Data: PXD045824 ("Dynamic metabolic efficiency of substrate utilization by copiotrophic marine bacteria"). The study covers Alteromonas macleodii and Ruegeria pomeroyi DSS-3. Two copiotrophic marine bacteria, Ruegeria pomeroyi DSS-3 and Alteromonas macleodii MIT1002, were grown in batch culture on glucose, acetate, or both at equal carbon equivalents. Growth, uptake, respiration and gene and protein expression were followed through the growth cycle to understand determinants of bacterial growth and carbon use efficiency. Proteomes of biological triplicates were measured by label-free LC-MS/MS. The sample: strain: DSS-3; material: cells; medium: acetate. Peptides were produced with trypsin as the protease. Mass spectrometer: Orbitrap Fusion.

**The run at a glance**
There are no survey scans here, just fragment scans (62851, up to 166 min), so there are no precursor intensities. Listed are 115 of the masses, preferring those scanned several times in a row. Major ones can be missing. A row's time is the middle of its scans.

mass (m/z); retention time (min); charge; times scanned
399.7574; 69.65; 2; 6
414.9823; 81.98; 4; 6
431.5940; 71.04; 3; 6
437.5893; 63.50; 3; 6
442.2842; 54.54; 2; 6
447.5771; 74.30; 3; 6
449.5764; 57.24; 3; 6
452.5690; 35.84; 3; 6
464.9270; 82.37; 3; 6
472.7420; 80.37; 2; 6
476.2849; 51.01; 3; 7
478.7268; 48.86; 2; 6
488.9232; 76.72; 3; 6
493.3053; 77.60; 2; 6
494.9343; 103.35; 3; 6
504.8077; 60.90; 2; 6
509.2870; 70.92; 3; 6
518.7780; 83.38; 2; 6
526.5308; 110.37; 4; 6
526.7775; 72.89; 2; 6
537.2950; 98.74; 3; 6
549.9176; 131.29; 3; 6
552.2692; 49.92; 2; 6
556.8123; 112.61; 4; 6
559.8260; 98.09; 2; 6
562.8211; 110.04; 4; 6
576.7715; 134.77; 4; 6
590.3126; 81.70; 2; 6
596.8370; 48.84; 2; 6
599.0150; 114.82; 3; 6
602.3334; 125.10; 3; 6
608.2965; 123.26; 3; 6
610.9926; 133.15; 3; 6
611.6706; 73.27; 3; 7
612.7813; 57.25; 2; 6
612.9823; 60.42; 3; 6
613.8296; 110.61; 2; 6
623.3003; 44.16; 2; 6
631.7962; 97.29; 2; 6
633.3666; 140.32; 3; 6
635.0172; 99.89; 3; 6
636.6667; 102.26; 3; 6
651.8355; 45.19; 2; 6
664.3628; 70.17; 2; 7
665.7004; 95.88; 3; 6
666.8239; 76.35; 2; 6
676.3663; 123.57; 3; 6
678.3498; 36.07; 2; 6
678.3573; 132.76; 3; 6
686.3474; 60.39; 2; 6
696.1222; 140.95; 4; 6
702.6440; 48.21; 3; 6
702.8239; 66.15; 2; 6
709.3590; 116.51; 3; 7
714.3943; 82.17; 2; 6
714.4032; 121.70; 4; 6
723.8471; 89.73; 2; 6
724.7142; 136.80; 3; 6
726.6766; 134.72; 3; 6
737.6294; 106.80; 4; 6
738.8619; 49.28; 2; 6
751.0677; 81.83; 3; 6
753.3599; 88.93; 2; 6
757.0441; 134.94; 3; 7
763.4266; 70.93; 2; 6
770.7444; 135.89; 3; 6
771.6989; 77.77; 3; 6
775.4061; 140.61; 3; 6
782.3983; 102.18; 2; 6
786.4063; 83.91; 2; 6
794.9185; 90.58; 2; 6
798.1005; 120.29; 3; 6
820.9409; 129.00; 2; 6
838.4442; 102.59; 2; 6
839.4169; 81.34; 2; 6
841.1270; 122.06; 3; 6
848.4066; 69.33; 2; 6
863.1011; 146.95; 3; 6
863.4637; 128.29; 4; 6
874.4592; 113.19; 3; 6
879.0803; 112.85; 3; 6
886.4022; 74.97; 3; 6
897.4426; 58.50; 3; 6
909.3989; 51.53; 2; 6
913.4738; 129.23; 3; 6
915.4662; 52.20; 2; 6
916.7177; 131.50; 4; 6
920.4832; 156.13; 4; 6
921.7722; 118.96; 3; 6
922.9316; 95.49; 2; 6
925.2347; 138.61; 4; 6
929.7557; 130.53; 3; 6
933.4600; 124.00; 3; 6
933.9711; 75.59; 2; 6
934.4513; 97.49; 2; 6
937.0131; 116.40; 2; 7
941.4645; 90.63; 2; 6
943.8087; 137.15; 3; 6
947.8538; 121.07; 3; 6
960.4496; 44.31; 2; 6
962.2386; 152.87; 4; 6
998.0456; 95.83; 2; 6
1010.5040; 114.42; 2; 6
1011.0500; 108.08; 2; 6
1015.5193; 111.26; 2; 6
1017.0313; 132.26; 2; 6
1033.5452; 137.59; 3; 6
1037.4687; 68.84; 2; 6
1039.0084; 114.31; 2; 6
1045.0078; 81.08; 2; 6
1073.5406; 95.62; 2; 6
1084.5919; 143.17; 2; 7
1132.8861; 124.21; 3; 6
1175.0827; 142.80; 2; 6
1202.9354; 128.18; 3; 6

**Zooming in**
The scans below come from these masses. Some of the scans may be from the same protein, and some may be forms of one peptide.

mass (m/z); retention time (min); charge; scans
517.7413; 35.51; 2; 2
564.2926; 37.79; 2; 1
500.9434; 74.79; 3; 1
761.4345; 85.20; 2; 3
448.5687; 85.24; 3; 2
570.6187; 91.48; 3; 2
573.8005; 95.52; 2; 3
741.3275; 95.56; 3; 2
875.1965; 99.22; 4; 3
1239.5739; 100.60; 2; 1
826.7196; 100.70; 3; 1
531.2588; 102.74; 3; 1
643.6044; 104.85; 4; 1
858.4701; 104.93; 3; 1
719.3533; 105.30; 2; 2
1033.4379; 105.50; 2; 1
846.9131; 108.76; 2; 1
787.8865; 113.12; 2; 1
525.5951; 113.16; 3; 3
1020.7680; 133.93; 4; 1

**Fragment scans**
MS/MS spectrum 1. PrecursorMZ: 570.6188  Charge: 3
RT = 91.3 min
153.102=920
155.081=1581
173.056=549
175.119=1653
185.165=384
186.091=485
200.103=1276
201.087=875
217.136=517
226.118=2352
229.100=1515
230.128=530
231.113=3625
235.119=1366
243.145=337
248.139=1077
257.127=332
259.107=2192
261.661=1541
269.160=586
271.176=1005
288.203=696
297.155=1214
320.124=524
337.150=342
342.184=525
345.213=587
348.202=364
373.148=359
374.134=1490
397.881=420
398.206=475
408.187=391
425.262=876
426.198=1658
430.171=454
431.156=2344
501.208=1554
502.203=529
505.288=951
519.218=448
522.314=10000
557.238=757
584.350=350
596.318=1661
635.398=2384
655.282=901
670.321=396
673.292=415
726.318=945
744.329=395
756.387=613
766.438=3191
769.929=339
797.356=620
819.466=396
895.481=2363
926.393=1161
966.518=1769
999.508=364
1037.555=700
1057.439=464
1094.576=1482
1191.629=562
Top hit: QFDGAPGAAEMLPHIR
Confidence: 99%
Protein: FMN-dependent alpha-hydroxy acid dehydrogenase family protein (SPO1172, Q5LU86)
Fragment annotation: internal-PG at 155.081, internal-DG at 173.056, y1 at 175.119, internal-AE at 201.087, internal-GAP at 226.118, internal-PH at 235.119, a2 at 248.139, b2-NH3 at 259.107, y4++ at 261.661, y2-NH3 at 271.176, y2 at 288.203, internal-APGA at 297.155, internal-FDG at 320.124, internal-MLP at 342.184, internal-LPH at 348.202, b3-H2O at 373.148, b3-NH3 at 374.134, y3 at 425.262, internal-PGAAE at 426.198, b4-H2O at 430.171, b4-NH3 at 431.156, b5-H2O at 501.208, y4-NH3 at 505.288, b5 at 519.218, y4 at 522.314, internal-PGAAEM at 557.238, y11++ at 596.318, y5 at 635.398, b7-H2O at 655.282, b7 at 673.292, b8-H2O at 726.318, b8 at 744.329, y6 at 766.438, b9-H2O at 797.356, y7 at 895.481, b10-H2O at 926.393, y8 at 966.518, y9 at 1037.555, b11-H2O at 1057.439, y10 at 1094.576, y11 at 1191.629
Likely co-fragmented peptide: AAGVPMIVAINKIDKPEANPTK (4+, m/z 570.07): b3 at 200.103, y3 at 345.213, y7 at 756.387, y9 at 999.508

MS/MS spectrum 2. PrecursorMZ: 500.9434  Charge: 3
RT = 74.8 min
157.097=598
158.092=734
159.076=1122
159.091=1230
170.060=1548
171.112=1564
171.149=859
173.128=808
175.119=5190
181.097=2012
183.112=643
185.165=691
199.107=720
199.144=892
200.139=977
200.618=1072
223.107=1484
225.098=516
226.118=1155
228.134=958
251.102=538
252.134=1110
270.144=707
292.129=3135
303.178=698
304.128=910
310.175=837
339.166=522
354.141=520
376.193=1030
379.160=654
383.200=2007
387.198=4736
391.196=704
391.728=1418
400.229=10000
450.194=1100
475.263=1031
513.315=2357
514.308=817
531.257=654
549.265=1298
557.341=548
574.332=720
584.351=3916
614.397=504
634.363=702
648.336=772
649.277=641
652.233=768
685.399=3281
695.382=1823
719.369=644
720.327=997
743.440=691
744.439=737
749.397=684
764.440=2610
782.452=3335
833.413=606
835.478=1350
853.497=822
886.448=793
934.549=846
Top hit: ASYQVVAPTALPQR
Confidence: 99%
Protein: Excalibur calcium-binding domain-containing protein (SPO2968, Q5LP81)
Fragment annotation: y1-NH3 at 158.092, b2 at 159.076, internal-VA at 171.112, internal-VV-CO at 171.149, y1 at 175.119, internal-PT-H2O at 181.097, internal-PT at 199.107, internal-VV at 199.144, internal-QV-CO at 200.139, y3++ at 200.618, internal-SY-CO at 223.107, internal-PQ at 226.118, internal-QV at 228.134, internal-SY at 251.102, internal-APT-H2O at 252.134, internal-APT at 270.144, internal-YQ at 292.129, y2 at 303.178, b3-H2O at 304.128, internal-SYQ at 379.160, y3-NH3 at 383.200, internal-YQV at 391.196, y7++ at 391.728, y3 at 400.229, b4 at 450.194, y4 at 513.315, b5-H2O at 531.257, b5 at 549.265, y5 at 584.351, b6 at 648.336, y6 at 685.399, b7 at 719.369, y7-H2O at 764.440, y7 at 782.452, y8-H2O at 835.478, y8 at 853.497, y9-H2O at 934.549

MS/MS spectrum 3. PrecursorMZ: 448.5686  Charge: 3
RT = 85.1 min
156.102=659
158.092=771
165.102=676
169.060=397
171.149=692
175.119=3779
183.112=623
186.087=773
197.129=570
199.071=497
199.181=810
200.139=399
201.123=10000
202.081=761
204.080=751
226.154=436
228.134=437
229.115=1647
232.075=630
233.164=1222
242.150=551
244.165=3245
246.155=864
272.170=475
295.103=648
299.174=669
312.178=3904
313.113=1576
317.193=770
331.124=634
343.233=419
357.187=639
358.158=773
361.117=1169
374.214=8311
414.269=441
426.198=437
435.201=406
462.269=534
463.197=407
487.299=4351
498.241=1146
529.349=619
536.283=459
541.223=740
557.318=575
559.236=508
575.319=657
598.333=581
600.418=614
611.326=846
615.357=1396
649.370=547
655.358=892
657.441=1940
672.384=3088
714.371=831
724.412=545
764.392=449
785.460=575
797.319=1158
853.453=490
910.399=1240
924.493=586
Top hit: DIESNLGQLGAAR
Confidence: 99%
Protein: FMN-dependent alpha-hydroxy acid dehydrogenase family protein (SPO1172, Q5LU86)
Fragment annotation: y1-NH3 at 158.092, y1 at 175.119, internal-GQ at 186.087, internal-NL-CO at 200.139, a2 at 201.123, internal-SN at 202.081, internal-NL at 228.134, b2 at 229.115, internal-QL at 242.150, y2 at 246.155, internal-ESN-H2O at 313.113, y3 at 317.193, internal-ESN at 331.124, y4-NH3 at 357.187, b3 at 358.158, y4 at 374.214, y5 at 487.299, b5-H2O at 541.223, b5 at 559.236, y6-NH3 at 598.333, y6 at 615.357, y7-NH3 at 655.358, y7 at 672.384, y8 at 785.460

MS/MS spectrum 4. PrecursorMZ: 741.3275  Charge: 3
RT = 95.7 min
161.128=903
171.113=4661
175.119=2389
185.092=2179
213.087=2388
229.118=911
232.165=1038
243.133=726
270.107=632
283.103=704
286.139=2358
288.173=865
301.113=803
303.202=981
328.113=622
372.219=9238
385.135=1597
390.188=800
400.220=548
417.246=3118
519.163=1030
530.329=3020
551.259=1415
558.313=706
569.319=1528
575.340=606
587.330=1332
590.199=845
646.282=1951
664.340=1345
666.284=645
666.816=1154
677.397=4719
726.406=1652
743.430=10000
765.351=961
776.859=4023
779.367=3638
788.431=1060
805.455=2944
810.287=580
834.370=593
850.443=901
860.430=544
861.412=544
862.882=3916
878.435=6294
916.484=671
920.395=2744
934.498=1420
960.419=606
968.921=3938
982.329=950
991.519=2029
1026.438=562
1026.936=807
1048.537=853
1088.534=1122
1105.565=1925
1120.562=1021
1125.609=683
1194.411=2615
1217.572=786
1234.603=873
Top hit: GLDPDGDGYAC(+57.02)GWDPAPFRR
Confidence: 99%
Protein: Excalibur calcium-binding domain-containing protein (SPO2968, Q5LP81)
Fragment annotation: b2 at 171.113, y1 at 175.119, internal-DP-CO at 185.092, internal-DP at 213.087, internal-LD at 229.118, internal-PDG at 270.107, b3 at 286.139, y4++ at 288.173, internal-DPD at 328.113, y6++ at 372.219, internal-DPDG at 385.135, internal-C(+57.02)GWD at 519.163, y4-NH3 at 558.313, internal-PAPFR at 569.319, y4 at 575.340, y17+++ at 646.282, y11++ at 666.816, y6-NH3 at 726.406, y6 at 743.430, y13++ at 776.859, y14++ at 834.370, y15++ at 862.882, y16++ at 920.395, y17++ at 968.921, y18++ at 1026.438, y18++ isotope at 1026.936

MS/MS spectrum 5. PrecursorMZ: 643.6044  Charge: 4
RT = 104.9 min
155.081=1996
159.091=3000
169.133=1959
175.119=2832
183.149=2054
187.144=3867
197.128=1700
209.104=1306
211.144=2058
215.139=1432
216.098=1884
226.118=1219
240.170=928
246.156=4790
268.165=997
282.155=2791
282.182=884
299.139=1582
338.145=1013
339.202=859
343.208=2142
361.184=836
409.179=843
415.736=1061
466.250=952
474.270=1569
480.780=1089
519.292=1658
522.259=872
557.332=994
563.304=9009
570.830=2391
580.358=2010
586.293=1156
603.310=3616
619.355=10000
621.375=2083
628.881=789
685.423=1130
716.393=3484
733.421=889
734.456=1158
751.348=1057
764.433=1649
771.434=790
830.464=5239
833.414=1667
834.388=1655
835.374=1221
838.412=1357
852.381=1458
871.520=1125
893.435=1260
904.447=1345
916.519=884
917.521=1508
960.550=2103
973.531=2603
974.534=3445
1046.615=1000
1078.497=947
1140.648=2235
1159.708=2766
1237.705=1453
Top hit: TLDKYSQGLTNLPPTAHIGYLLR
Confidence: 90%
Protein: FMN-dependent alpha-hydroxy acid dehydrogenase family protein (SPO1172, Q5LU86)
Fragment annotation: y1 at 175.119, a2 at 187.144, b2-H2O at 197.128, b2 at 215.139, y10++ at 570.830, b5-H2O at 603.310, y11++ at 619.355, y5 at 621.375, y6 at 734.456, y7 at 871.520, b8 at 893.435, y10 at 1140.648, y11 at 1237.705
Likely co-fragmented peptide: LPLAAMRPLPVPLAGSSAPGIPGPHR (4+, m/z 643.87): b2 at 211.144, y4 at 466.250, y5 at 563.304, y8 at 830.464, b11 at 1159.708

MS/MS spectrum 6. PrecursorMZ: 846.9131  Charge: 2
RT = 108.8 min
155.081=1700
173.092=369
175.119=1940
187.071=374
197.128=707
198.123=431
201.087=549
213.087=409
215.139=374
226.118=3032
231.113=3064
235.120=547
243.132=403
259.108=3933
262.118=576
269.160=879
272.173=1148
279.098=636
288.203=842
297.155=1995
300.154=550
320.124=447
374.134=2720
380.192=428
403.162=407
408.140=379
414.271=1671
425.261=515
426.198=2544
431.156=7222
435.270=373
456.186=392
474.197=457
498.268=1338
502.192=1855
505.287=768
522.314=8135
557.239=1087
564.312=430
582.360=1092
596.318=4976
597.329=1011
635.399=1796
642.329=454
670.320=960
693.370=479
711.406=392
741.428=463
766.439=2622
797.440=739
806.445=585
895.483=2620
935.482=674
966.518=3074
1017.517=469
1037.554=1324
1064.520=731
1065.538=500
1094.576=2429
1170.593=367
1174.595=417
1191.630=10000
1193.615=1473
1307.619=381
Compared with scan 1, the neutral mass is about 17.02 Da lighter. Shared peaks include scan 1's y5, y6, y7, y8, y9, y10, y11 and y11++. Shifted by that mass: scan 1's b5 to 502.192.
Top hit: (-17.03)-QFDGAPGAAEMLPHIR
Confidence: 99%
Protein: FMN-dependent alpha-hydroxy acid dehydrogenase family protein (SPO1172, Q5LU86)
Fragment annotation: internal-PG at 155.081, internal-AE-CO at 173.092, y1 at 175.119, internal-AE at 201.087, internal-GAP at 226.118, a2 at 231.113, internal-PH at 235.120, b2 at 259.108, y2 at 288.203, internal-APGA at 297.155, internal-FDG at 320.124, b3 at 374.134, a4 at 403.162, y3 at 425.261, internal-PGAAE at 426.198, b4 at 431.156, a5 at 474.197, b5 at 502.192, y4-NH3 at 505.287, y4 at 522.314, internal-PGAAEM at 557.239, y11++ at 596.318, y5 at 635.399, y6 at 766.439, y7 at 895.483, y8 at 966.518, y9 at 1037.554, y10 at 1094.576, y11-NH3 at 1174.595, y11 at 1191.630

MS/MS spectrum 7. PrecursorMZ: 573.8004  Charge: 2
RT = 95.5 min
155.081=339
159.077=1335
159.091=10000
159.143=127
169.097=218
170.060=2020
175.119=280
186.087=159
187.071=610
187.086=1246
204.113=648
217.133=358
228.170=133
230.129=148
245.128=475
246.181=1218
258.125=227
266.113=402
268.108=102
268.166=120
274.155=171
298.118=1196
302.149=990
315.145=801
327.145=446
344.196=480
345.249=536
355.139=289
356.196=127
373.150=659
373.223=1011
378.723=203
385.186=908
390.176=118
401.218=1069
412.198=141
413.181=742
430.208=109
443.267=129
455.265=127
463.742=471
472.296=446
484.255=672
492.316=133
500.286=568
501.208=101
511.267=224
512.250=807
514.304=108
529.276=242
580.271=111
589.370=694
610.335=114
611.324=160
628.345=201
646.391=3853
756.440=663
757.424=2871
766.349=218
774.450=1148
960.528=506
Top hit: DAWQGPFVVK
Confidence: 99%
Protein: FMN-dependent alpha-hydroxy acid dehydrogenase family protein (SPO1172, Q5LU86)
Fragment annotation: internal-GP at 155.081, a2 at 159.077, imm. W at 159.091, internal-QG at 186.087, b2 at 187.071, internal-PF-CO at 217.133, y2-H2O at 228.170, internal-AW-CO at 230.129, internal-PF at 245.128, y2 at 246.181, internal-AW at 258.125, internal-GPF at 302.149, internal-WQ at 315.145, internal-PFV at 344.196, y3 at 345.249, b3-H2O at 355.139, b3 at 373.150, internal-GPFV at 401.218, internal-QGPF at 430.208, internal-PFVV at 443.267, y4 at 492.316, b4 at 501.208, y5 at 589.370, y6 at 646.391, y7-NH3 at 757.424, y7 at 774.450, y8 at 960.528

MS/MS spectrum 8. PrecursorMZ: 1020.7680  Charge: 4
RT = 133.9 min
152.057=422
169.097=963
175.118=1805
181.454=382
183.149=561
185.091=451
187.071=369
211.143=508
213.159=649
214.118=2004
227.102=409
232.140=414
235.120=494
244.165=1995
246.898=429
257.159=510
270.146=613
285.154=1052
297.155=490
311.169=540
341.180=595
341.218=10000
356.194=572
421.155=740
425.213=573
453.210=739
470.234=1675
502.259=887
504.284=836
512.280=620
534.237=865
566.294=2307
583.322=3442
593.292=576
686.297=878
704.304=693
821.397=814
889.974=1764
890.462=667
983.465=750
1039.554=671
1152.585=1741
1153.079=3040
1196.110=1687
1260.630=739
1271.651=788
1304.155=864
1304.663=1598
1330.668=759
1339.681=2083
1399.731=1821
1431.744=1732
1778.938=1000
Top hit: AAAAANIPYC(+57.02)LSTVASQSPEDLAPHIGPQAWFQLYPPK
Confidence: 90%
Protein: FMN-dependent alpha-hydroxy acid dehydrogenase family protein (SPO1172, Q5LU86)
Fragment annotation: internal-AP at 169.097, internal-IP-CO at 183.149, internal-SP at 185.091, internal-IP at 211.143, b3 at 214.118, internal-PE at 227.102, internal-PH at 235.120, y2 at 244.165, a4 at 257.159, b4 at 285.154, internal-PQA at 297.155, y3 at 341.218, b5 at 356.194, internal-PYC(+57.02) at 421.155, b6-NH3 at 453.210, b6 at 470.234, y4 at 504.284, internal-IPYC(+57.02) at 534.237, b7-NH3 at 566.294, b7 at 583.322, y15++ at 889.974, y18++ at 1039.554, y20++ at 1152.585, y20++ isotope at 1153.079, y21++ at 1196.110, y10-NH3 at 1260.630, y24-NH3++ at 1330.668, y12 at 1431.744, y15 at 1778.938

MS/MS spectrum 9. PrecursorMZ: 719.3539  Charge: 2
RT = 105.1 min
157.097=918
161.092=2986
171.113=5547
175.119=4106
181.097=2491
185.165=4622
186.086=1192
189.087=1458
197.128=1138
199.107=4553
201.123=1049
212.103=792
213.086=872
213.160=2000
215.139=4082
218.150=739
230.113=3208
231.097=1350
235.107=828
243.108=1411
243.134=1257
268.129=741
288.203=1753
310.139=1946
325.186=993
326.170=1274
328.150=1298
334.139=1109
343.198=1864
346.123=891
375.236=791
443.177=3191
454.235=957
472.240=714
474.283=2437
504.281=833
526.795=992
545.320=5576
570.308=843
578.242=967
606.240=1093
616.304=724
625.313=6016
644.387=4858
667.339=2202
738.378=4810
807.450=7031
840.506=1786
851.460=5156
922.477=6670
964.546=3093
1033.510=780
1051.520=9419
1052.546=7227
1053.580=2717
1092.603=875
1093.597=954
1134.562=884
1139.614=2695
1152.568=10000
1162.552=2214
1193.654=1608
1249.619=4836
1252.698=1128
Top hit: TSPTEDYVAWLR
Confidence: 99%
Protein: FMN-dependent alpha-hydroxy acid dehydrogenase family protein (SPO1172, Q5LU86)
Fragment annotation: a2 at 161.092, internal-VA at 171.113, y1 at 175.119, internal-PT-H2O at 181.097, b2 at 189.087, internal-PT at 199.107, internal-TE-H2O at 213.086, internal-TE at 231.097, b3-H2O at 268.129, y2 at 288.203, internal-PTE-H2O at 310.139, internal-PTE at 328.150, internal-TED at 346.123, internal-PTED at 443.177, y3 at 474.283, y4 at 545.320, internal-PTEDY at 606.240, y10-H2O++ at 616.304, y10++ at 625.313, y5 at 644.387, y6 at 807.450, y7 at 922.477, y8-H2O at 1033.510, y8 at 1051.520, y9-H2O at 1134.562, y9 at 1152.568, y10 at 1249.619
Likely co-fragmented peptide: EITQLLAYEVTR (2+, m/z 718.39): b2 at 243.134, y3 at 375.236, b4 at 472.240, y4 at 504.281, y5 at 667.339, y6 at 738.378, y7 at 851.460, y8 at 964.546, y9 at 1092.603, y10 at 1193.654

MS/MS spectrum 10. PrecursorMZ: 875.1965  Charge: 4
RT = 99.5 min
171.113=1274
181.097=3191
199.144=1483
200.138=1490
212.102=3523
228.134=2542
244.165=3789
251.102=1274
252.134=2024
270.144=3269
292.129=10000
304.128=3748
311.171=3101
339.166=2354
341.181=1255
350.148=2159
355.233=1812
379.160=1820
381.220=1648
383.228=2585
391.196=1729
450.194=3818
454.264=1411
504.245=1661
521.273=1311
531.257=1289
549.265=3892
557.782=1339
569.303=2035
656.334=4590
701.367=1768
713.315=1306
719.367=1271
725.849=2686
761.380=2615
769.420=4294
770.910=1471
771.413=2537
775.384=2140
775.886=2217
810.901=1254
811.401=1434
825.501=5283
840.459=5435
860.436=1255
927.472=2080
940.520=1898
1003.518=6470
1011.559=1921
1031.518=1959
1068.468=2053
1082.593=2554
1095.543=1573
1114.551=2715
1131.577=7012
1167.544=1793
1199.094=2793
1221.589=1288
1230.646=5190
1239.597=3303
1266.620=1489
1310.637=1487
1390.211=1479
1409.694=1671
Compared with scan 2, this peptide measures about 1996.95 Da heavier. Shared peaks include that scan's b4, b5 and b7. Shifted by that mass, divided by the ion's charge: that scan's y3++ to 1199.094 (y22++ here), y7++ to 1390.211 (y26++ here).
Top hit: ASYQVVAPTALPQRDTDGSPNVVQYALSTSHPK
Confidence: 90%
Protein: Excalibur calcium-binding domain-containing protein (SPO2968, Q5LP81)
Fragment annotation: internal-VA at 171.113, internal-VV at 199.144, internal-QV-CO at 200.138, internal-PN at 212.102, internal-QV at 228.134, y2 at 244.165, internal-SY at 251.102, internal-APT-H2O at 252.134, internal-APT at 270.144, internal-YQ at 292.129, b3-H2O at 304.128, internal-PNV at 311.171, internal-APTA at 341.181, internal-SYQ at 379.160, y3 at 381.220, internal-PTAL at 383.228, internal-YQV at 391.196, b4 at 450.194, a5 at 521.273, b5-H2O at 531.257, b5 at 549.265, y10-NH3++ at 557.782, y5 at 569.303, y6 at 656.334, b7-H2O at 701.367, b7 at 719.367, y7 at 769.420, y14++ at 770.910, y14++ isotope at 771.413, y8 at 840.459, y9 at 1003.518, y10-NH3 at 1114.551, y10 at 1131.577, y22++ at 1199.094, y11 at 1230.646, y26++ at 1390.211

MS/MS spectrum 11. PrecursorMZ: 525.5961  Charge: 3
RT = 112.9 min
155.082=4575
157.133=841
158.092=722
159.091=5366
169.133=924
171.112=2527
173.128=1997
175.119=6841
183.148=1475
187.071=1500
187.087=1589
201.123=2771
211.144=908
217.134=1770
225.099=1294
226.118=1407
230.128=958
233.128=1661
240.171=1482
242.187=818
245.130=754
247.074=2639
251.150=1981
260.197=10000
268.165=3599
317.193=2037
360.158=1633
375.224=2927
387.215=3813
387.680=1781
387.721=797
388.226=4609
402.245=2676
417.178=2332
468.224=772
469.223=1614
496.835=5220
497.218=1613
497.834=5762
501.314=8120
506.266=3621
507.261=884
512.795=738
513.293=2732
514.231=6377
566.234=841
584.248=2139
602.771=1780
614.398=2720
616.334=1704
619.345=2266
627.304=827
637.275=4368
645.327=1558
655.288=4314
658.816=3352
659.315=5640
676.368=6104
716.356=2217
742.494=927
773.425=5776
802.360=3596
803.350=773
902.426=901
Top hit: MDLHSAFPGIMDLK
Confidence: 99%
Protein: FMN-dependent alpha-hydroxy acid dehydrogenase family protein (SPO1172, Q5LU86)
Fragment annotation: y2-H2O at 242.187, b2 at 247.074, y2 at 260.197, internal-PGI at 268.165, b3 at 360.158, y3 at 375.224, y7++ at 387.215, internal-GIMD at 417.178, a4 at 469.223, b4 at 497.218, y4 at 506.266, internal-PGIMD at 514.231, b5-H2O at 566.234, b5 at 584.248, y5 at 619.345, b6-H2O at 637.275, b6 at 655.288, y6 at 676.368, y7 at 773.425, b7 at 802.360

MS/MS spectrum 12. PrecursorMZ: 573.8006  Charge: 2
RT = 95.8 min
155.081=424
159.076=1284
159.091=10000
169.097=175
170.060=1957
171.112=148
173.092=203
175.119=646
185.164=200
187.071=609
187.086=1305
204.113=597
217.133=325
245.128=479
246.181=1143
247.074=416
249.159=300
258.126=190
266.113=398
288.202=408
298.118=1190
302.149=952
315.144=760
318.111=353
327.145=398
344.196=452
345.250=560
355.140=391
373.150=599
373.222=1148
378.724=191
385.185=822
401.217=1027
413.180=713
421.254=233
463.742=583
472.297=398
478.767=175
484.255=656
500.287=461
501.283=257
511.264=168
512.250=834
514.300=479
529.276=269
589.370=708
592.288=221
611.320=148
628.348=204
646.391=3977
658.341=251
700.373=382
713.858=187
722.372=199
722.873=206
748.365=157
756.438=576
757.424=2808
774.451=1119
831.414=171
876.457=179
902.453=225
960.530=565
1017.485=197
The same precursor as scan 7 and at about the same time. Shared peaks include scan 7's b2, b3, y2, y3, y5, y6, y7 and y8.
Top hit: DAWQGPFVVK
Confidence: 99%
Protein: FMN-dependent alpha-hydroxy acid dehydrogenase family protein (SPO1172, Q5LU86)
Fragment annotation: internal-GP at 155.081, a2 at 159.076, imm. W at 159.091, b2 at 187.071, internal-PF-CO at 217.133, internal-PF at 245.128, y2 at 246.181, internal-GPF at 302.149, internal-WQ at 315.144, internal-PFV at 344.196, y3 at 345.250, b3-H2O at 355.140, b3 at 373.150, internal-GPFV at 401.217, y5 at 589.370, y6 at 646.391, y7-NH3 at 757.424, y7 at 774.451, y8 at 960.530
Likely co-fragmented peptide: MDAMWPEIR (2+, m/z 574.77): y1 at 175.119, b2 at 247.074, y2 at 288.202, b3 at 318.111, y4 at 514.300, y5 at 700.373, y6 at 831.414, y7 at 902.453, y8 at 1017.485

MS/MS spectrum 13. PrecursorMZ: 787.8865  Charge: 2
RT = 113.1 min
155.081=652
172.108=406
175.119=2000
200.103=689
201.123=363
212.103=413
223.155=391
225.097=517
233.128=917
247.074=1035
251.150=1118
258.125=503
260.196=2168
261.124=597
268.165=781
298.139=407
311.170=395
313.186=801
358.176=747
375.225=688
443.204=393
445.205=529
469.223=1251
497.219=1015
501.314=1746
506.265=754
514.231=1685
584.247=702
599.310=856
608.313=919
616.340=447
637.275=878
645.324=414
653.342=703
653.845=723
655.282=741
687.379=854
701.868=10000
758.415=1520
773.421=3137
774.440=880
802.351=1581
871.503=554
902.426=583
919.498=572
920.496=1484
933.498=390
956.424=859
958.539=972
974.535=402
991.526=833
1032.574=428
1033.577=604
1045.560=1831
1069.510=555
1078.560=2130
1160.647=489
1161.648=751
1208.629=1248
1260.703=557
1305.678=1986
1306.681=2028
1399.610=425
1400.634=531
The same neutral mass as scan 11, in a different charge state and at about the same time. Recurring here: scan 11's b4, b5, b6, b7, y2, y3, y4 and y7.
Top hit: MDLHSAFPGIMDLK
Confidence: 99%
Protein: FMN-dependent alpha-hydroxy acid dehydrogenase family protein (SPO1172, Q5LU86)
Fragment annotation: b2 at 247.074, y2 at 260.196, y3 at 375.225, internal-HSAF at 443.204, a4 at 469.223, b4 at 497.219, y4 at 506.265, internal-PGIMD at 514.231, b5 at 584.247, y11-H2O++ at 599.310, y11++ at 608.313, b6-H2O at 637.275, b6 at 655.282, y7 at 773.421, b7 at 802.351, y8 at 920.496, b9 at 956.424, y9 at 991.526, b10 at 1069.510, y10 at 1078.560
Likely co-fragmented peptide: GLPPYSSLAADLAAAR (2+, m/z 786.92): y1 at 175.119, b3 at 268.165, y5 at 501.314, y6 at 616.340, y7 at 687.379, y8 at 758.415, y9 at 871.503, y11 at 1045.560, y12 at 1208.629, y13 at 1305.678

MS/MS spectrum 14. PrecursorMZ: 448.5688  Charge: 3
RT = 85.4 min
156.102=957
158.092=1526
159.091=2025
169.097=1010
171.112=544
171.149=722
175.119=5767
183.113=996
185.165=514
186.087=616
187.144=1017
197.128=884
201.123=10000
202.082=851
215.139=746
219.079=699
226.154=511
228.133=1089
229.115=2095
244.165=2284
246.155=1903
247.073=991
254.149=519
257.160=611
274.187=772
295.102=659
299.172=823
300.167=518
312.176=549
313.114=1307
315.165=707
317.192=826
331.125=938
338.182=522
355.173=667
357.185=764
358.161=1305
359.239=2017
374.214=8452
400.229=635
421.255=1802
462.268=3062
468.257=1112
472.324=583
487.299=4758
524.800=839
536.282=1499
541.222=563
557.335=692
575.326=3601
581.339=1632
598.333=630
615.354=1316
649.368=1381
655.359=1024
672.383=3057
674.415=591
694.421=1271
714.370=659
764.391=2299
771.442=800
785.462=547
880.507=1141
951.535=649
The same precursor as scan 3 and at about the same time. Recurring here: that scan's y1, y2, y3, y4, y5, y6, y7 and y8.
Top hit: DIESNLGQLGAAR
Confidence: 99%
Protein: FMN-dependent alpha-hydroxy acid dehydrogenase family protein (SPO1172, Q5LU86)
Fragment annotation: y1-NH3 at 158.092, internal-LG at 171.112, y1 at 175.119, internal-GQ at 186.087, a2 at 201.123, internal-SN at 202.082, internal-NL at 228.133, b2 at 229.115, y2 at 246.155, internal-LGQ at 299.172, y3-NH3 at 300.167, internal-ESN-H2O at 313.114, internal-SNL at 315.165, y3 at 317.192, internal-ESN at 331.125, y4-NH3 at 357.185, b3 at 358.161, y4 at 374.214, y5 at 487.299, b5-H2O at 541.222, y6-NH3 at 598.333, y6 at 615.354, y7-NH3 at 655.359, y7 at 672.383, y8 at 785.462

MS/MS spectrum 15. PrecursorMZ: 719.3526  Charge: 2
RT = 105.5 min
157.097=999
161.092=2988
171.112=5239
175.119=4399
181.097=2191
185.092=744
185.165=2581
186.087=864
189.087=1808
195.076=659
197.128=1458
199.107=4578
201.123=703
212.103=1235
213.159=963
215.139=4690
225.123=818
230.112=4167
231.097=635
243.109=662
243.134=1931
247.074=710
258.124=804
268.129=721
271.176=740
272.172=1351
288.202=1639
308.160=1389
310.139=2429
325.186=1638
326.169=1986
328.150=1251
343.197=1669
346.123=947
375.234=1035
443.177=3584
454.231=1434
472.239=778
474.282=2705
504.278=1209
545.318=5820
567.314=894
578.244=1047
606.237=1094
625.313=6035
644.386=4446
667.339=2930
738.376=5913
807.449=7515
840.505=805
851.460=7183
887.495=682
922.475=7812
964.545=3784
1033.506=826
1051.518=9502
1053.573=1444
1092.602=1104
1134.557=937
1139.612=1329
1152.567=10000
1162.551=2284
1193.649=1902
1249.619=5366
The same precursor as scan 9 and at about the same time. Recurring here: that scan's y4, y5, y6, y7, y8, y9, y10 and y10++.
Top hit: TSPTEDYVAWLR
Confidence: 99%
Protein: FMN-dependent alpha-hydroxy acid dehydrogenase family protein (SPO1172, Q5LU86)
Fragment annotation: internal-SP-CO at 157.097, a2 at 161.092, internal-VA at 171.112, y1 at 175.119, internal-PT-H2O at 181.097, internal-SP at 185.092, b2 at 189.087, internal-PT at 199.107, internal-TE at 231.097, internal-AW at 258.124, b3-H2O at 268.129, y2-NH3 at 271.176, y2 at 288.202, internal-PTE-H2O at 310.139, internal-PTE at 328.150, internal-TED at 346.123, internal-PTED at 443.177, y3 at 474.282, y4 at 545.318, internal-PTEDY at 606.237, y10++ at 625.313, y5 at 644.386, y6 at 807.449, y7 at 922.475, y8-H2O at 1033.506, y8 at 1051.518, y9-H2O at 1134.557, y9 at 1152.567, y10 at 1249.619
Likely co-fragmented peptide: EITQLLAYEVTR (2+, m/z 718.39): b2 at 243.134, y3 at 375.234, b4 at 472.239, y4 at 504.278, y5 at 667.339, y6 at 738.376, y7 at 851.460, y8 at 964.545, y9 at 1092.602, y10 at 1193.649

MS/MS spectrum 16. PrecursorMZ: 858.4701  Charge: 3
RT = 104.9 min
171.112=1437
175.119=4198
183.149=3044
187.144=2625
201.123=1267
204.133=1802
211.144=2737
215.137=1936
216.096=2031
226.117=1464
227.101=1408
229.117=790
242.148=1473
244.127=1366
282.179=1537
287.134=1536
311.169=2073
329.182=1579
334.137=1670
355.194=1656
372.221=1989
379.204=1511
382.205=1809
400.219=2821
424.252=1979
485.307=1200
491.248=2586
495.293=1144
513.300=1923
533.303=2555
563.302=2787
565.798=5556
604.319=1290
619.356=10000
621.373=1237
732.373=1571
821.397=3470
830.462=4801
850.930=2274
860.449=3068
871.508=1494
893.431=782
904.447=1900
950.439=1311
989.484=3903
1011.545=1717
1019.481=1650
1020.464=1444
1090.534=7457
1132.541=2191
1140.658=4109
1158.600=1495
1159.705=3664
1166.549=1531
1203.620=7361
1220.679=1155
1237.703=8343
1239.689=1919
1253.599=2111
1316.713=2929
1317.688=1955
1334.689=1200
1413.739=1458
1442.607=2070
Top hit: TLDKYSQGLTNLPPTAHIGYLLR as its M+2 isotope
Confidence: 90%
Protein: FMN-dependent alpha-hydroxy acid dehydrogenase family protein (SPO1172, Q5LU86)
Fragment annotation: internal-GL at 171.112, y1 at 175.119, internal-LP-CO at 183.149, a2 at 187.144, internal-LD-CO at 201.123, internal-LP at 211.144, b2 at 215.137, internal-SQ at 216.096, internal-LD at 229.117, internal-DK at 244.127, b5++ at 311.169, internal-LTN at 329.182, internal-QGLT at 400.219, y9-H2O++ at 513.300, y11++ at 619.356, y5 at 621.373, b16++ at 850.930, y7 at 871.508, b8 at 893.431, b9-NH3 at 989.484, b10-NH3 at 1090.534, y10 at 1140.658, b11-H2O at 1203.620, y11-NH3 at 1220.679, y11 at 1237.703, b12-NH3 at 1317.688, b12 at 1334.689, b13-H2O at 1413.739

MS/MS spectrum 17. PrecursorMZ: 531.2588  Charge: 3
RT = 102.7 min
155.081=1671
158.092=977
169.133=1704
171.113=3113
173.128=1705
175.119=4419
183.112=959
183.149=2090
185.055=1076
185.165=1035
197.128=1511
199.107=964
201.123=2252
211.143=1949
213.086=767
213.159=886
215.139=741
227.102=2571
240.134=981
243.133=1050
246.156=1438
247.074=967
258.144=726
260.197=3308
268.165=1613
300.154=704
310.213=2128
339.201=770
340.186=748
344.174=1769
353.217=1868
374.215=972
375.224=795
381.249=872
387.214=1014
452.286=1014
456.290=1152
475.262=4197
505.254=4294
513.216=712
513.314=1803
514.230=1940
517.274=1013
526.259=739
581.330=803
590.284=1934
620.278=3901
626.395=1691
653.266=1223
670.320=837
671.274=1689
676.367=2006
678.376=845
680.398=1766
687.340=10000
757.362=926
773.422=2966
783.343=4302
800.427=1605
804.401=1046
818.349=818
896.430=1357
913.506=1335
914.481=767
Top hit: M(+15.99)DLHSAFPGIMDLK as its M+1 isotope
Confidence: 50%
Not ruled out: MDLH(+15.99)SAFPGIMDLK as its M+1 isotope [20%]
Protein: FMN-dependent alpha-hydroxy acid dehydrogenase family protein (SPO1172, Q5LU86), if the peptide is right
Fragment annotation (first sequence): y2 at 260.197, y3 at 375.224, y7++ at 387.214, b4 at 513.216, b6-H2O at 653.266, b6 at 671.274, y6 at 676.367, y7 at 773.422, b7 at 818.349

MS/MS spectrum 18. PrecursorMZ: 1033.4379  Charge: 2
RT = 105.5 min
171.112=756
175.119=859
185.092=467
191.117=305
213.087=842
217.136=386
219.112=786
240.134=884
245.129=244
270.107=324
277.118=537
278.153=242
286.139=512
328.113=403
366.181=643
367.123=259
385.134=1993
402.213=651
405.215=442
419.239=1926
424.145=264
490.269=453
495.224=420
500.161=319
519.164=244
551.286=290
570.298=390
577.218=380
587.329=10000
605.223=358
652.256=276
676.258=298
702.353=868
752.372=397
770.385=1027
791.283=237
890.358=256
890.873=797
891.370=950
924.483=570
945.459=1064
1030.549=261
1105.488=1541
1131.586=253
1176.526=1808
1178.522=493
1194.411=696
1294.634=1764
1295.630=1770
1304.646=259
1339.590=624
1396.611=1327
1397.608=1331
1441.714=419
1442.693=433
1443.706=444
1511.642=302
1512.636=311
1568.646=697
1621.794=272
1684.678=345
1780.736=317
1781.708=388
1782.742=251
Relative to scan 4, the neutral mass is about 156.10 Da lighter. Recurring here: that scan's b2, b3 and y1. Shifted by that mass, divided by the ion's charge: that scan's y4 to 419.239 (y3 here), y6 to 587.329 (y5 here), y17++ to 890.873 (y16++ here).
Top hit: GLDPDGDGYAC(+57.02)GWDPAPFR
Confidence: 99%
Protein: Excalibur calcium-binding domain-containing protein (SPO2968, Q5LP81)
Fragment annotation: b2 at 171.112, y1 at 175.119, internal-DP-CO at 185.092, internal-DP at 213.087, internal-PF at 245.129, internal-PDG at 270.107, b3 at 286.139, internal-DPD at 328.113, internal-DPDG at 385.134, y3-NH3 at 402.213, y3 at 419.239, internal-C(+57.02)GWD at 519.164, y5-NH3 at 570.298, y5 at 587.329, internal-PDGDGY at 605.223, b7-H2O at 652.256, y6 at 702.353, b9 at 890.358, y16++ at 890.873, y16++ isotope at 891.370, y8 at 945.459, y9 at 1105.488, y10 at 1176.526, y11 at 1339.590, y12 at 1396.611, y12 isotope at 1397.608, y13 at 1511.642, y13 isotope at 1512.636, y14 at 1568.646, y16 at 1780.736
Likely co-fragmented peptide: FAFEKFPGSEPYLTTAMK (2+, m/z 1032.51): b2 at 219.112, y2 at 278.153, b3 at 366.181, b4 at 495.224, y5 at 551.286, b6 at 770.385, y8 at 924.483, y12 at 1294.634

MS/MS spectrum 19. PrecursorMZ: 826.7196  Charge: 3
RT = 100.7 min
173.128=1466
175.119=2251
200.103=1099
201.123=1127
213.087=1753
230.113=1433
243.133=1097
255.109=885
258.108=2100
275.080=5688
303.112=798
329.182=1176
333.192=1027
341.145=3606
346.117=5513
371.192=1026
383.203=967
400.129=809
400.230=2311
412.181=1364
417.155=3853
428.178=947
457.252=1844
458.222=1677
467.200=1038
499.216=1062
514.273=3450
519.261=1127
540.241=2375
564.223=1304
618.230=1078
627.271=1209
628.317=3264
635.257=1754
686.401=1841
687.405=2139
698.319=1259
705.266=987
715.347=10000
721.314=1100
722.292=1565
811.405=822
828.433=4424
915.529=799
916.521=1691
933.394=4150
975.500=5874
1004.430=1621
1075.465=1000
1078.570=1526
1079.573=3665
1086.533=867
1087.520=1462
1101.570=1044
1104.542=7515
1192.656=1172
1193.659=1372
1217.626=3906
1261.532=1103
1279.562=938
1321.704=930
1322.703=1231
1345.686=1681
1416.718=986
Top hit: NC(+57.02)AAFASPDQAQIEFLSNGGPQR
Confidence: 99%
Protein: Excalibur calcium-binding domain-containing protein (SPO2968, Q5LP81)
Fragment annotation: internal-LS-CO at 173.128, y1 at 175.119, internal-QA at 200.103, internal-LS at 201.123, internal-PD at 213.087, internal-IE at 243.133, b2 at 275.080, internal-C(+57.02)AA at 303.112, internal-PDQ at 341.145, b3 at 346.117, internal-QIE at 371.192, y3-NH3 at 383.203, b4-NH3 at 400.129, y3 at 400.230, internal-PDQA at 412.181, b4 at 417.155, internal-SPDQ at 428.178, y4 at 457.252, y5 at 514.273, internal-PDQAQ at 540.241, b5 at 564.223, b6-NH3 at 618.230, y6 at 628.317, b6 at 635.257, y7-NH3 at 698.319, b7-NH3 at 705.266, y7 at 715.347, b7 at 722.292, y8-NH3 at 811.405, y8 at 828.433, y9 at 975.500, y10-H2O at 1086.533, y10-NH3 at 1087.520, y10 at 1104.542, y11 at 1217.626, b12 at 1261.532, y12 at 1345.686, y13 at 1416.718

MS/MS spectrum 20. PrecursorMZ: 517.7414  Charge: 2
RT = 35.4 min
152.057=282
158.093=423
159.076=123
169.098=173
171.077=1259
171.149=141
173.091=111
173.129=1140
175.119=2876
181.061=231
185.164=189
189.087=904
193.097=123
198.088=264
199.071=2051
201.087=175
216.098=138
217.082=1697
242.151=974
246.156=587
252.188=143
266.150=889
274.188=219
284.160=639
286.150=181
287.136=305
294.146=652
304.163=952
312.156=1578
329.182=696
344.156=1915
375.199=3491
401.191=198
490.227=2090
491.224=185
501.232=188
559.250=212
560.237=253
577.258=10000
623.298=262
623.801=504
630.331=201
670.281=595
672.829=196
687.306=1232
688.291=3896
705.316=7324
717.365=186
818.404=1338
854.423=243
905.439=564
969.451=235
Top hit: ESIQSDAER
Confidence: 99%
Protein: Excalibur calcium-binding domain-containing protein (SPO2968, Q5LP81)
Fragment annotation: y1-NH3 at 158.093, internal-AE-CO at 173.091, y1 at 175.119, a2 at 189.087, internal-QS-H2O at 198.088, b2-H2O at 199.071, internal-AE at 201.087, internal-QS at 216.098, b2 at 217.082, internal-IQ at 242.151, y2-H2O at 286.150, y2-NH3 at 287.136, y2 at 304.163, b3-H2O at 312.156, internal-SIQ at 329.182, y6-H2O++ at 344.156, y3 at 375.199, y7-NH3++ at 401.191, y4 at 490.227, y5-H2O at 559.250, y5-NH3 at 560.237, y5 at 577.258, y6-H2O at 687.306, y6-NH3 at 688.291, y6 at 705.316, y7 at 818.404, y8 at 905.439
Likely co-fragmented peptide: VLAYHDHSGAGAQAR (3+, m/z 518.26): y2 at 246.156, y7 at 630.331, y8 at 717.365, y9 at 854.423, y10 at 969.451

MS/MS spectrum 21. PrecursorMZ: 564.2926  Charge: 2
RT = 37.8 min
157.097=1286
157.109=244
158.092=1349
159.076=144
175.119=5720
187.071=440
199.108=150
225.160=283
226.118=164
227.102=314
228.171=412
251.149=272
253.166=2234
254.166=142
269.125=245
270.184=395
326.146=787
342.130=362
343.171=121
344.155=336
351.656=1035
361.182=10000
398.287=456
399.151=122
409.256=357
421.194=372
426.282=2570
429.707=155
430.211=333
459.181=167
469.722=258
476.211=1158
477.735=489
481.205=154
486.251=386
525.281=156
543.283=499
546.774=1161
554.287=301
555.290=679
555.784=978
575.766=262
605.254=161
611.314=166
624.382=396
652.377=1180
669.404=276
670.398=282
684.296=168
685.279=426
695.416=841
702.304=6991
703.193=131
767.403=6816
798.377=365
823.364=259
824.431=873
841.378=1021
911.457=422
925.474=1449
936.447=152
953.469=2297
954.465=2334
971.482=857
Top hit: GVLRPEDGER
Confidence: 99%
Protein: FMN-dependent alpha-hydroxy acid dehydrogenase family protein (SPO1172, Q5LU86)
Fragment annotation: b2 at 157.097, y1-H2O at 157.109, y1-NH3 at 158.092, internal-GE-CO at 159.076, y1 at 175.119, internal-GE at 187.071, internal-PE-CO at 199.108, internal-PE at 227.102, b5-H2O++ at 253.166, b3 at 270.184, internal-PED at 342.130, y3-H2O at 343.171, y3-NH3 at 344.155, y6++ at 351.656, y3 at 361.182, a4 at 398.287, internal-PEDG at 399.151, b4-NH3 at 409.256, y7-NH3++ at 421.194, b4 at 426.282, y7++ at 429.707, y4-NH3 at 459.181, y4 at 476.211, y8-NH3++ at 477.735, y8++ at 486.251, p-H2O++ at 555.290, p-NH3++ at 555.784, y5 at 605.254, a6 at 624.382, b6 at 652.377, y6-H2O at 684.296, y6-NH3 at 685.279, y6 at 702.304, b7 at 767.403, b8 at 824.431, y7-NH3 at 841.378, a9 at 925.474, b9-NH3 at 936.447, b9 at 953.469, y8-NH3 at 954.465, y8 at 971.482

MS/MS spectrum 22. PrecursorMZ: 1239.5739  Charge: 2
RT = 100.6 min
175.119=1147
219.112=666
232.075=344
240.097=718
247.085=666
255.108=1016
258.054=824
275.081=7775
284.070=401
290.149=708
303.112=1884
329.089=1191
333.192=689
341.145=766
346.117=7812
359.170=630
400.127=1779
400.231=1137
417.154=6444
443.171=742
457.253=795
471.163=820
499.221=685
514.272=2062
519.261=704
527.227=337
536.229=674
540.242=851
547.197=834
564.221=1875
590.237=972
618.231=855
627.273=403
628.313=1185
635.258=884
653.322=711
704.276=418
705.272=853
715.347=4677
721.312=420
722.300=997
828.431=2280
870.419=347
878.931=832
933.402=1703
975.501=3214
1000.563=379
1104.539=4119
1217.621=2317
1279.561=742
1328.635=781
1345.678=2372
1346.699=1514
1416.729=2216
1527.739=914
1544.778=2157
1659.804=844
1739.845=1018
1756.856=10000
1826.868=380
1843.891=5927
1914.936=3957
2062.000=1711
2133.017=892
The same neutral mass as scan 19, at another charge and at about the same time. Shared peaks include that scan's y6, y7, y8, y9, y10, y11, y12 and y13.
Top hit: NC(+57.02)AAFASPDQAQIEFLSNGGPQR
Confidence: 99%
Protein: Excalibur calcium-binding domain-containing protein (SPO2968, Q5LP81)
Fragment annotation: y1 at 175.119, internal-AF at 219.112, internal-C(+57.02)A at 232.075, a2 at 247.085, b2-NH3 at 258.054, b2 at 275.081, internal-AAF at 290.149, internal-C(+57.02)AA at 303.112, b3-NH3 at 329.089, internal-PDQ at 341.145, b3 at 346.117, b4-NH3 at 400.127, y3 at 400.231, b4 at 417.154, y4 at 457.253, y5 at 514.272, a5 at 536.229, internal-PDQAQ at 540.242, b5-NH3 at 547.197, b5 at 564.221, b6-NH3 at 618.231, y6 at 628.313, b6 at 635.258, internal-PDQAQI at 653.322, b7-H2O at 704.276, b7-NH3 at 705.272, y7 at 715.347, y8 at 828.431, y16-NH3++ at 870.419, y16++ at 878.931, y9 at 975.501, y10 at 1104.539, y11 at 1217.621, y12 at 1345.678, y13 at 1416.729, y14-NH3 at 1527.739, y14 at 1544.778, y15 at 1659.804, y16-NH3 at 1739.845, y16 at 1756.856, y17-NH3 at 1826.868, y17 at 1843.891, y18 at 1914.936, y19 at 2062.000, y20 at 2133.017

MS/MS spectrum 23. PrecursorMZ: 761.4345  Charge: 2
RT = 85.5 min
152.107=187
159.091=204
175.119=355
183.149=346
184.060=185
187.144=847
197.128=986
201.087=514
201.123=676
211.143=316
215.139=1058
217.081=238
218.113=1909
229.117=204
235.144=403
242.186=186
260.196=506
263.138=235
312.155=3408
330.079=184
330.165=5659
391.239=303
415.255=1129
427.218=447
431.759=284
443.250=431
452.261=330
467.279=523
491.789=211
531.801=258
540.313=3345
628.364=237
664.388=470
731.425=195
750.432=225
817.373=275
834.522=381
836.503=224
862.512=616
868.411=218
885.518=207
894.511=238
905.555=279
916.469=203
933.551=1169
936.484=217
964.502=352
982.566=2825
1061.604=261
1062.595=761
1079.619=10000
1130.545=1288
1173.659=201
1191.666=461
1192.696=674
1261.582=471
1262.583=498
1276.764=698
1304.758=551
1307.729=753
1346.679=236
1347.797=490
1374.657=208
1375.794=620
Top hit: LTDLPPTRPLSIAQ
Confidence: 99%
Protein: FMN-dependent alpha-hydroxy acid dehydrogenase family protein (SPO1172, Q5LU86)
Fragment annotation: internal-LP-CO at 183.149, a2 at 187.144, b2-H2O at 197.128, y2-NH3 at 201.087, internal-LS at 201.123, internal-LP at 211.143, b2 at 215.139, internal-TD at 217.081, y2 at 218.113, internal-DL at 229.117, b3-H2O at 312.155, b3 at 330.165, a4 at 415.255, internal-TDLP at 427.218, b4 at 443.250, internal-PPTR at 452.261, y9++ at 491.789, y10-NH3++ at 531.801, y6 at 628.364, y8 at 885.518, b8 at 894.511, y9 at 982.566, y10-H2O at 1061.604, y10-NH3 at 1062.595, y10 at 1079.619, b11-H2O at 1173.659, b11 at 1191.666, y11 at 1192.696, a12 at 1276.764, b12 at 1304.758, y12 at 1307.729, a13 at 1347.797, b13 at 1375.794

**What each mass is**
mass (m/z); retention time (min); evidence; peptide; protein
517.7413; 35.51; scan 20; ESIQSDAER; Excalibur calcium-binding domain-containing protein (Q5LP81)
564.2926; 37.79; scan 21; GVLRPEDGER; FMN-dependent alpha-hydroxy acid dehydrogenase family protein (Q5LU86)
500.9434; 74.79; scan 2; ASYQVVAPTALPQR; Excalibur calcium-binding domain-containing protein (Q5LP81)
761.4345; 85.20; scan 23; LTDLPPTRPLSIAQ; FMN-dependent alpha-hydroxy acid dehydrogenase family protein (Q5LU86)
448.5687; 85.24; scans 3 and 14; DIESNLGQLGAAR; FMN-dependent alpha-hydroxy acid dehydrogenase family protein (Q5LU86)
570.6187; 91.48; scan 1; QFDGAPGAAEMLPHIR; FMN-dependent alpha-hydroxy acid dehydrogenase family protein (Q5LU86)
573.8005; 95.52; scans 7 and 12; DAWQGPFVVK; FMN-dependent alpha-hydroxy acid dehydrogenase family protein (Q5LU86)
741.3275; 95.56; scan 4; GLDPDGDGYAC(+57.02)GWDPAPFRR; Excalibur calcium-binding domain-containing protein (Q5LP81)
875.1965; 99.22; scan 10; ASYQVVAPTALPQRDTDGSPNVVQYALSTSHPK; Excalibur calcium-binding domain-containing protein (Q5LP81)
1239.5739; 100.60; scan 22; NC(+57.02)AAFASPDQAQIEFLSNGGPQR; Excalibur calcium-binding domain-containing protein (Q5LP81)
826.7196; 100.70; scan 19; NC(+57.02)AAFASPDQAQIEFLSNGGPQR; Excalibur calcium-binding domain-containing protein (Q5LP81)
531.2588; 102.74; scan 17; M(+15.99)DLHSAFPGIMDLK as its M+1 isotope (uncertain); FMN-dependent alpha-hydroxy acid dehydrogenase family protein (Q5LU86), if the peptide is right
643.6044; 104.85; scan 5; TLDKYSQGLTNLPPTAHIGYLLR; FMN-dependent alpha-hydroxy acid dehydrogenase family protein (Q5LU86)
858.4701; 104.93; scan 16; TLDKYSQGLTNLPPTAHIGYLLR as its M+2 isotope; FMN-dependent alpha-hydroxy acid dehydrogenase family protein (Q5LU86)
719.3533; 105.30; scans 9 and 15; TSPTEDYVAWLR; FMN-dependent alpha-hydroxy acid dehydrogenase family protein (Q5LU86)
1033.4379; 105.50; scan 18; GLDPDGDGYAC(+57.02)GWDPAPFR; Excalibur calcium-binding domain-containing protein (Q5LP81)
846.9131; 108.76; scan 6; (-17.03)-QFDGAPGAAEMLPHIR; FMN-dependent alpha-hydroxy acid dehydrogenase family protein (Q5LU86)
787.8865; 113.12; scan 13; MDLHSAFPGIMDLK; FMN-dependent alpha-hydroxy acid dehydrogenase family protein (Q5LU86)
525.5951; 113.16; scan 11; MDLHSAFPGIMDLK; FMN-dependent alpha-hydroxy acid dehydrogenase family protein (Q5LU86)
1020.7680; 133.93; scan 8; AAAAANIPYC(+57.02)LSTVASQSPEDLAPHIGPQAWFQLYPPK; FMN-dependent alpha-hydroxy acid dehydrogenase family protein (Q5LU86)

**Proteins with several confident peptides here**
- Scans 1, 3, 5, 6, 7, 8, 9, 11, 12, 13, 14, 15, 16, 21 and 23: 9 peptides of FMN-dependent alpha-hydroxy acid dehydrogenase family protein (SPO1172, Q5LU86). These scans cover residues 1-14, 99-136, 210-264, 282-297 and 355-381 of its 381 residues. Scan 17 may belong here too.
- Scans 2, 4, 10, 18, 19, 20 and 22: 6 peptides of Excalibur calcium-binding domain-containing protein (SPO2968, Q5LP81). These scans cover residues 189-197, 203-235, 254-276 and 280-299 of its 303 residues.